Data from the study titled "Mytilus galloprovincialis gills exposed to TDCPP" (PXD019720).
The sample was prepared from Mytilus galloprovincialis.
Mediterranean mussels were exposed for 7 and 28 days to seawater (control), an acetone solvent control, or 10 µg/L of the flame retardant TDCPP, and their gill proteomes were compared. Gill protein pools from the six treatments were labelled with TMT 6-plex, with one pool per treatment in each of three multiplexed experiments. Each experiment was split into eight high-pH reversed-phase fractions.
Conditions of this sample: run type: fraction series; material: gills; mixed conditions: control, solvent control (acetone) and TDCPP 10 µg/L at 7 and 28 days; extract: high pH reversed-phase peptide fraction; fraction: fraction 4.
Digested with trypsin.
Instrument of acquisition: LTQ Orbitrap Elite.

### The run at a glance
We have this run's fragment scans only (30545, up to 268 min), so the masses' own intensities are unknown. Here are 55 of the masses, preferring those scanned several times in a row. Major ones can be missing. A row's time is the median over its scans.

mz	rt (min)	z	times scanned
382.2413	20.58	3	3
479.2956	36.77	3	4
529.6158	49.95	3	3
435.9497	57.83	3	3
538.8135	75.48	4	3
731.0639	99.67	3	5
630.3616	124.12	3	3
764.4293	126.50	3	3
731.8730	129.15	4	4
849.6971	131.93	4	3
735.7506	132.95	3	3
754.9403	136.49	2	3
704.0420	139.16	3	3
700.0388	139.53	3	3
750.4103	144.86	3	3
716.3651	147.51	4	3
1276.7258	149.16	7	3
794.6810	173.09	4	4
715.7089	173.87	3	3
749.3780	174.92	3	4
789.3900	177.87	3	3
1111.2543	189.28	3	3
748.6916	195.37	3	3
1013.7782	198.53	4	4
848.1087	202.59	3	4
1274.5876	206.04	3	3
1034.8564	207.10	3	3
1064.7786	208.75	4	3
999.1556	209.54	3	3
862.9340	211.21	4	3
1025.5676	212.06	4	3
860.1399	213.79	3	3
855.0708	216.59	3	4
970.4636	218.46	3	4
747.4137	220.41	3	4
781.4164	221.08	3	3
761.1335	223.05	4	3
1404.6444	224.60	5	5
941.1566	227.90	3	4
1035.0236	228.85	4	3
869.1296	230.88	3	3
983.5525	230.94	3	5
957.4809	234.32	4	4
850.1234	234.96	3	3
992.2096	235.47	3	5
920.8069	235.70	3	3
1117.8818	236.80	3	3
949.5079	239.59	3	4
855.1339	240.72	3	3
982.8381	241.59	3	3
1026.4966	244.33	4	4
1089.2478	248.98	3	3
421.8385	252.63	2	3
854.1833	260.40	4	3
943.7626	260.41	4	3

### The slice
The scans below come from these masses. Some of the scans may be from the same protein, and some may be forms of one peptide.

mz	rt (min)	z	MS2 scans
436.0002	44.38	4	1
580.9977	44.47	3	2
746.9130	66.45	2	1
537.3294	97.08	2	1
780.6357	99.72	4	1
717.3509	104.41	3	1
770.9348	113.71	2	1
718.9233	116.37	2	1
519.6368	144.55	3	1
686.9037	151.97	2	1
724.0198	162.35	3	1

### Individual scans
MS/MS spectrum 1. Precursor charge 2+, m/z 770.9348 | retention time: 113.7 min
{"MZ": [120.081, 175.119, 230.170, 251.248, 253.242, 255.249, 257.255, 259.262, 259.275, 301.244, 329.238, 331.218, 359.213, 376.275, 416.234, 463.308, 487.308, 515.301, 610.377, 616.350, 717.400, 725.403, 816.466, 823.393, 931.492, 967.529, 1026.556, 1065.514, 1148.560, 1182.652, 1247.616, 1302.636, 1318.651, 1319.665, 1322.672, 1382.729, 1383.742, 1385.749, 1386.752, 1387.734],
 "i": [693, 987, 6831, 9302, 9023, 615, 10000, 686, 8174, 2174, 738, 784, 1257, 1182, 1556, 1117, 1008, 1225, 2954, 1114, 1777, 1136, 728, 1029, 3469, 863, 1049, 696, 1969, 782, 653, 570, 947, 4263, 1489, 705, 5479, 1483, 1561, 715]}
Top candidate: [TMT6plex]-EGVTTVDFSK[TMT6plex]
Confidence: 0.99
Source protein: a variant or close relative of Dynein axonemal intermediate chain 4 (MGAL_10B011448, A0A8B6H5P5)
Explained peaks: 120.081 imm F | 230.170 intact tag | 331.218 a1 | 359.213 b1 | 376.275 y1 | 416.234 b2 | 463.308 y2 | 487.308 a3 | 515.301 b3 | 610.377 y3 | 616.350 b4 | 717.400 b5 | 725.403 y4 | 816.466 b6 | 931.492 b7 | 1182.652 y9

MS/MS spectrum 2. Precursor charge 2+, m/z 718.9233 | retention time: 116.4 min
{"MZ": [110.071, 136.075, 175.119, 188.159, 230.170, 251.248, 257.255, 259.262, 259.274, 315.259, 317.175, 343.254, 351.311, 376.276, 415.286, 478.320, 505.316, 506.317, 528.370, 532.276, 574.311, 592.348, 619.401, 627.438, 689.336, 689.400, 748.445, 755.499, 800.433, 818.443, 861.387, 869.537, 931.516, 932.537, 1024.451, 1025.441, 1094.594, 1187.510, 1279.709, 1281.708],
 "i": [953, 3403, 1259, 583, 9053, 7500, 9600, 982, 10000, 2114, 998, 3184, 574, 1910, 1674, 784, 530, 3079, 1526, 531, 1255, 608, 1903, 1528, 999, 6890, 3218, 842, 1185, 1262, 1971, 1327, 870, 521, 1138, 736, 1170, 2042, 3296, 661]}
Top candidate: [TMT6plex]-LYLEPSEK[TMT6plex]
Confidence: 0.99
Source protein: Cytoplasmic FMR1-interacting protein (MGAL_10B046681, A0A8B6F6V8)
Explained peaks: 136.075 imm Y | 230.170 intact tag | 315.259 a1 | 343.254 b1 | 376.276 y1 | 478.320 a2 | 505.316 y2 | 506.317 b2 | 592.348 y3 | 619.401 b3 | 689.400 y4 | 748.445 b4 | 800.433 y5-H2O | 818.443 y5 | 931.516 y6 | 932.537 b6 | 1094.594 y7

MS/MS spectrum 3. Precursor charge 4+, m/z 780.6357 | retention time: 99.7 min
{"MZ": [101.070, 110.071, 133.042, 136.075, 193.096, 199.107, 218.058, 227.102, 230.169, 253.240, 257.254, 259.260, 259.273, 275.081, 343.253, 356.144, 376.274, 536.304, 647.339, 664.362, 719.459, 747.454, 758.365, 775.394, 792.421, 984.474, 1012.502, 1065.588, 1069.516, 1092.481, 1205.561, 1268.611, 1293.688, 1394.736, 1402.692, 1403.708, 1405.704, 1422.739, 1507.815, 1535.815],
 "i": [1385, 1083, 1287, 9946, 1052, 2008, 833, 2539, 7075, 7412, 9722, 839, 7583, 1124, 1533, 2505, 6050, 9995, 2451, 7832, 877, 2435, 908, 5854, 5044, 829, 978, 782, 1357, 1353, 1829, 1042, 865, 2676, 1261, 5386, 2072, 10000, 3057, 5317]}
Top candidate: [TMT6plex]-C[Carbamidomethyl]K[TMT6plex]PGYTQELPEEC[Carbamidomethyl]GGYQQC[Carbamidomethyl]K[TMT6plex]
Confidence: 0.99
Source protein: Fibrillin 1 (MGAL_10B036187, A0A8B6GUZ8)
Explained peaks: 101.070 imm Q | 133.042 imm C(cam) | 136.075 imm Y | 199.107 int(PE-CO) | 218.058 int(C[Carbamidomethyl]G) | 227.102 int(PE) | 230.169 intact tag | 275.081 int(C[Carbamidomethyl]GG) | 356.144 int(PEE) | 376.274 y1 | 536.304 y2 | 647.339 y3-NH3 | 664.362 y3 | 719.459 a2 | 747.454 b2 | 775.394 y4-NH3 | 792.421 y4 | 1012.502 y6 | 1069.516 y7 | 1293.688 b7 | 1394.736 a8 | 1405.704 b8-NH3 | 1422.739 b8 | 1535.815 b9

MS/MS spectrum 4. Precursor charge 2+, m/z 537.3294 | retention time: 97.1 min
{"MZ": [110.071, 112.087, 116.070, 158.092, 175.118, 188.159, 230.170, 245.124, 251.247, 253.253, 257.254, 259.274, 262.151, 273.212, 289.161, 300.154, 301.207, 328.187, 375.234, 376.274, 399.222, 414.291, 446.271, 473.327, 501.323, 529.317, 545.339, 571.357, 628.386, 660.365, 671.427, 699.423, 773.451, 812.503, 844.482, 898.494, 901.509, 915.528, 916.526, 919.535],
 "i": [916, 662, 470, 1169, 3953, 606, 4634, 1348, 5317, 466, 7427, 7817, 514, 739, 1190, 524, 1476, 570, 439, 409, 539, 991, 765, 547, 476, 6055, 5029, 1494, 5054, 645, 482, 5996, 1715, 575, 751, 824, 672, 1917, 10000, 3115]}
Top candidate: [TMT6plex]-ALDVAISR
Confidence: 0.99
Source protein: Cytoplasmic FMR1-interacting protein (MGAL_10B046681, A0A8B6F6V8)
Explained peaks: 112.087 imm R-NH3 | 158.092 y1-NH3 | 175.118 y1 | 230.170 intact tag | 245.124 y2-NH3 | 262.151 y2 | 273.212 a1 | 301.207 b1 | 328.187 int(LDV) | 375.234 y3 | 399.222 int(LDVA) | 414.291 b2 | 446.271 y4 | 501.323 a3 | 529.317 b3 | 545.339 y5 | 628.386 b4 | 660.365 y6 | 671.427 a5 | 699.423 b5 | 773.451 y7 | 812.503 b6

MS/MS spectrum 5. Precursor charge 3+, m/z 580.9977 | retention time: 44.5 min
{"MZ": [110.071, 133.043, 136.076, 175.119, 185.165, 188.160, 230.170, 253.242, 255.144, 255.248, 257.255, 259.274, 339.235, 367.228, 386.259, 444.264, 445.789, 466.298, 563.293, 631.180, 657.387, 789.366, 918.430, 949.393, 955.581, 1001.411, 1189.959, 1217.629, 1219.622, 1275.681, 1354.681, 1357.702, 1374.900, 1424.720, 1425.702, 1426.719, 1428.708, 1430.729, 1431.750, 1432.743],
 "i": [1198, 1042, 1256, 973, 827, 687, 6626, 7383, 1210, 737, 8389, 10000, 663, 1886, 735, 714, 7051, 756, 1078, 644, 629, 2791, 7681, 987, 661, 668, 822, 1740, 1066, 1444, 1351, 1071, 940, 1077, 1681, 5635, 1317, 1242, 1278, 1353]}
Top candidate: [TMT6plex]-HVK[TMT6plex]PEEYQPR
Confidence: 0.99
Source protein: Actin-modulator (MGAL_10B052904, A0A8B6HHG6)
Explained peaks: 110.071 imm H | 136.076 imm Y | 175.119 y1 | 230.170 intact tag | 255.144 y2-NH3 | 339.235 a1 | 367.228 b1 | 466.298 b2 | 563.293 y4 | 918.430 y7 | 1275.681 y8

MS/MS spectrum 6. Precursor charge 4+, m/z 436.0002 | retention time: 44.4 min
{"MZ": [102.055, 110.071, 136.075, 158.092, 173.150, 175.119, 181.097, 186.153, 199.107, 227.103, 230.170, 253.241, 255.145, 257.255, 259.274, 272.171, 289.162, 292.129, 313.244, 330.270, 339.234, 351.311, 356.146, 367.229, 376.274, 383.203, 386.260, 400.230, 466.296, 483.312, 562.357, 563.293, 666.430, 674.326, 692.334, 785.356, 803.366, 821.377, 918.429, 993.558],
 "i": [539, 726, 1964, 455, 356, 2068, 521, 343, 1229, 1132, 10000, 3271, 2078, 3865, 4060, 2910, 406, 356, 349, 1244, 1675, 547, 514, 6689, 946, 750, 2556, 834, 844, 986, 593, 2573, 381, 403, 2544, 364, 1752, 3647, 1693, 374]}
Same neutral mass as scan 5, in a different charge state and at about the same time. Recurring here: that scan's b1, b2, y1, y4 and y7.
Top candidate: [TMT6plex]-HVK[TMT6plex]PEEYQPR
Confidence: 0.99
Source protein: Actin-modulator (MGAL_10B052904, A0A8B6HHG6)
Explained peaks: 102.055 imm E | 110.071 imm H | 136.075 imm Y | 158.092 y1-NH3 | 175.119 y1 | 199.107 int(PE-CO) | 227.103 int(PE) | 230.170 intact tag | 255.145 y2-NH3 | 272.171 y2 | 292.129 int(YQ) | 339.234 a1 | 356.146 int(PEE) | 367.229 b1 | 383.203 y3-NH3 | 400.230 y3 | 466.296 b2 | 563.293 y4 | 674.326 y5-H2O | 692.334 y5 | 803.366 y6-H2O | 821.377 y6 | 918.429 y7

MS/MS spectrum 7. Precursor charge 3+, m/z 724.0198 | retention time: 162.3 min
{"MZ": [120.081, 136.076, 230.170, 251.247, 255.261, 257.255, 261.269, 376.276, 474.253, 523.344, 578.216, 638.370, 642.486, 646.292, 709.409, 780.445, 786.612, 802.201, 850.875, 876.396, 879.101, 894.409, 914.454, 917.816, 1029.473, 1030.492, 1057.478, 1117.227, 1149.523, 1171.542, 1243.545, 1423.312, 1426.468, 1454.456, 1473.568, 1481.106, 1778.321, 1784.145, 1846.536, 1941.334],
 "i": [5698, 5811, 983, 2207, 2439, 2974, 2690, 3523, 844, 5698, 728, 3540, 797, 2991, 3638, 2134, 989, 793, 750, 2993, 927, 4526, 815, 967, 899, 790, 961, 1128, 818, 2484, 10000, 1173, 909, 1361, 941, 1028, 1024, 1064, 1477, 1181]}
Top candidate: NYRPDFTYADFAADFK[TMT6plex]
Confidence: 0.99
Source protein: alpha-L-fucosidase (MGAL_10B077546, A0A8B6C5K4)
Explained peaks: 120.081 imm F | 136.076 imm Y | 230.170 intact tag | 376.276 y1 | 523.344 y2 | 638.370 y3 | 646.292 b5 | 709.409 y4 | 780.445 y5 | 876.396 b7-H2O | 894.409 b7 | 1029.473 a8 | 1057.478 b8 | 1243.545 b10

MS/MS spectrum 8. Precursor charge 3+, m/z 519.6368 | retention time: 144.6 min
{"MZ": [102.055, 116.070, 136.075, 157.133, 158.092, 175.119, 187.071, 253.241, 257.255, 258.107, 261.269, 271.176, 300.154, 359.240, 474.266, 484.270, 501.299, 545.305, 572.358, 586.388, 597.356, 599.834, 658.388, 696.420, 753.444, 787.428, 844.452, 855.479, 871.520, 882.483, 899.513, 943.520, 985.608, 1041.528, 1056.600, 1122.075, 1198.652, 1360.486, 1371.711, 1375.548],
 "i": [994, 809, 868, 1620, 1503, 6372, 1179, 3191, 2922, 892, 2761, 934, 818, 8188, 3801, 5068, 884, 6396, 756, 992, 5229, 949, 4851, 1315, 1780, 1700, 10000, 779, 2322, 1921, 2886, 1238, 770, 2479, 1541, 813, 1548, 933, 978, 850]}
Top candidate: [TMT6plex]-RDIVGELADAIR
Confidence: 0.50
Lower-ranked matches: [TMT6plex]-RDLVGELADAIR, probability 0.50
Source protein: alpha-L-fucosidase (MGAL_10B077546, A0A8B6C5K4)
Explained peaks (best match): 102.055 imm E | 158.092 y1-NH3 | 175.119 y1 | 187.071 int(GE) | 258.107 int(ADA) | 271.176 y2-NH3 | 300.154 int(GEL) | 359.240 y3 | 474.266 y4 | 484.270 b2-NH3 | 501.299 b2 | 545.305 y5 | 586.388 a3 | 597.356 b3-NH3 | 599.834 b9^2 | 658.388 y6 | 696.420 b4-NH3 | 753.444 b5-NH3 | 787.428 y7 | 844.452 y8 | 871.520 a6 | 882.483 b6-NH3 | 899.513 b6 | 943.520 y9 | 1056.600 y10 | 1198.652 b9

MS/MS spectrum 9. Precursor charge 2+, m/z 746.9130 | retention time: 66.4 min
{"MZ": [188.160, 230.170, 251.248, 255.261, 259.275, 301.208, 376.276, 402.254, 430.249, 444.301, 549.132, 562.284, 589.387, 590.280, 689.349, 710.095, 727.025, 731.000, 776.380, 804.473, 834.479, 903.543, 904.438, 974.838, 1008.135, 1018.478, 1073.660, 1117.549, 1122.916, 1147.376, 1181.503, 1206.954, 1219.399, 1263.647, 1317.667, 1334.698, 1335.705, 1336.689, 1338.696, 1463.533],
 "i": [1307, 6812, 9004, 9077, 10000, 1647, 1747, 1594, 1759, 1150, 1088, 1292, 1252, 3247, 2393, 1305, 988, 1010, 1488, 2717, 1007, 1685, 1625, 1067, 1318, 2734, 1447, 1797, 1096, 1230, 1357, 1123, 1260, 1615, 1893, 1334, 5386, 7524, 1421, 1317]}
Top candidate: [TMT6plex]-AEC[Carbamidomethyl]VSQNVK[TMT6plex]
Confidence: 0.99
Source protein: Cytoplasmic FMR1-interacting protein (MGAL_10B046681, A0A8B6F6V8)
Explained peaks: 230.170 intact tag | 301.208 b1 | 376.276 y1 | 402.254 a2 | 430.249 b2 | 562.284 a3 | 589.387 y3 | 590.280 b3 | 689.349 b4 | 776.380 b5 | 804.473 y5 | 903.543 y6 | 904.438 b6 | 1018.478 b7 | 1117.549 b8

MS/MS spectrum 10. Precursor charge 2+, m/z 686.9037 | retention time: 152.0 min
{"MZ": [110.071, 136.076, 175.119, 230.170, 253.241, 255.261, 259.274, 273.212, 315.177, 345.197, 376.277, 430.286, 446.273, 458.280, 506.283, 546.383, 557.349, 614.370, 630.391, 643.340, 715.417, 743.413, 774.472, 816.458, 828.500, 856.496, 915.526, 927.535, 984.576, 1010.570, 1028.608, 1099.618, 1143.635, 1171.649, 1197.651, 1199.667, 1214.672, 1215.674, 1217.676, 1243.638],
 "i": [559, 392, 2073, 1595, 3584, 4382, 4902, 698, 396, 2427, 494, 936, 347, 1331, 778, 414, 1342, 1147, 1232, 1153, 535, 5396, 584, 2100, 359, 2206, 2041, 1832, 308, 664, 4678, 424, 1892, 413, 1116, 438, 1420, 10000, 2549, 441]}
Top candidate: [TMT6plex]-DLVGELATAVR
Confidence: 0.99
Source protein: a variant or close relative of alpha-L-fucosidase (MGAL_10B077546, A0A8B6C5K4)
Explained peaks: 175.119 y1 | 230.170 intact tag | 345.197 b1 | 430.286 a2 | 446.273 y4 | 458.280 b2 | 557.349 b3 | 614.370 b4 | 630.391 y6 | 715.417 a5 | 743.413 b5 | 816.458 y8 | 828.500 a6 | 856.496 b6 | 915.526 y9 | 927.535 b7 | 1010.570 b8-H2O | 1028.608 y10 | 1099.618 b9

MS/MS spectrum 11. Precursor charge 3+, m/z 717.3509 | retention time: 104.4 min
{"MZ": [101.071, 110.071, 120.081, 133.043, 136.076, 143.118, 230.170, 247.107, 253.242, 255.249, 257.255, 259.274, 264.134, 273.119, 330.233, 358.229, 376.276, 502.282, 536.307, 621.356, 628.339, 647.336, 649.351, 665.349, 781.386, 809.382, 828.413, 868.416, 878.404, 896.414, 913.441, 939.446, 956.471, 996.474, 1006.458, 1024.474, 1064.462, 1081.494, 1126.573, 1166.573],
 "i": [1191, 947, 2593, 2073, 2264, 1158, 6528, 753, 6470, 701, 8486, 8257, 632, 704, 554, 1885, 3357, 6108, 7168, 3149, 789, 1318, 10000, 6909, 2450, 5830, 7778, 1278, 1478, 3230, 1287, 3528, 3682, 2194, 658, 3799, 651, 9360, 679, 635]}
Top candidate: [TMT6plex]-QSGFC[Carbamidomethyl]SQGIQYEC[Carbamidomethyl]K[TMT6plex]
Confidence: 0.99
Source protein: Fibrillin 1 (MGAL_10B036187, A0A8B6GUZ8)
Explained peaks: 101.071 imm Q | 120.081 imm F | 133.043 imm C(cam) | 136.076 imm Y | 230.170 intact tag | 273.119 int(SQG) | 330.233 a1 | 358.229 b1 | 376.276 y1 | 502.282 b3 | 536.307 y2 | 621.356 a4 | 647.336 y3-H2O | 649.351 b4 | 665.349 y3 | 781.386 a5 | 809.382 b5 | 828.413 y4 | 868.416 a6 | 878.404 b6-H2O | 896.414 b6 | 939.446 y5-NH3 | 956.471 y5 | 996.474 a7 | 1006.458 b7-H2O | 1024.474 b7 | 1064.462 b8-NH3 | 1081.494 b8 | 1126.573 y7

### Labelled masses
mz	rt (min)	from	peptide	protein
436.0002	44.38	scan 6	[TMT6plex]-HVK[TMT6plex]PEEYQPR	Actin-modulator (A0A8B6HHG6)
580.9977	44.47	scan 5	[TMT6plex]-HVK[TMT6plex]PEEYQPR	Actin-modulator (A0A8B6HHG6)
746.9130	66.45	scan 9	[TMT6plex]-AEC[Carbamidomethyl]VSQNVK[TMT6plex]	Cytoplasmic FMR1-interacting protein (A0A8B6F6V8)
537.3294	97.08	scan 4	[TMT6plex]-ALDVAISR	Cytoplasmic FMR1-interacting protein (A0A8B6F6V8)
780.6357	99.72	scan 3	[TMT6plex]-C[Carbamidomethyl]K[TMT6plex]PGYTQELPEEC[Carbamidomethyl]GGYQQC[Carbamidomethyl]K[TMT6plex]	Fibrillin 1 (A0A8B6GUZ8)
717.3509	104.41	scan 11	[TMT6plex]-QSGFC[Carbamidomethyl]SQGIQYEC[Carbamidomethyl]K[TMT6plex]	Fibrillin 1 (A0A8B6GUZ8)
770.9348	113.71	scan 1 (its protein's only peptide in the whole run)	[TMT6plex]-EGVTTVDFSK[TMT6plex]	a variant or close relative of Dynein axonemal intermediate chain 4 (A0A8B6H5P5) (rests on one peptide)
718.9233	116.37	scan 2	[TMT6plex]-LYLEPSEK[TMT6plex]	Cytoplasmic FMR1-interacting protein (A0A8B6F6V8)
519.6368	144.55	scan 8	[TMT6plex]-RDIVGELADAIR (I or L uncertain)	alpha-L-fucosidase (A0A8B6C5K4)
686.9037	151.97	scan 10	[TMT6plex]-DLVGELATAVR	a variant or close relative of alpha-L-fucosidase (A0A8B6C5K4)
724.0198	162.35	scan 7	NYRPDFTYADFAADFK[TMT6plex]	alpha-L-fucosidase (A0A8B6C5K4)

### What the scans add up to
- Scans 2, 4 and 9: 3 peptides of Cytoplasmic FMR1-interacting protein (MGAL_10B046681, A0A8B6F6V8). These scans cover residues 254-261, 725-733 and 775-782 of its 1259 residues.
- Scans 3 and 11: 2 peptides of Fibrillin 1 (MGAL_10B036187, A0A8B6GUZ8). These scans cover residues 36-49 and 429-448 of its 1369 residues.
- Scans 7, 8 and 10: 3 peptides of alpha-L-fucosidase (MGAL_10B077546, A0A8B6C5K4) or of its close relatives.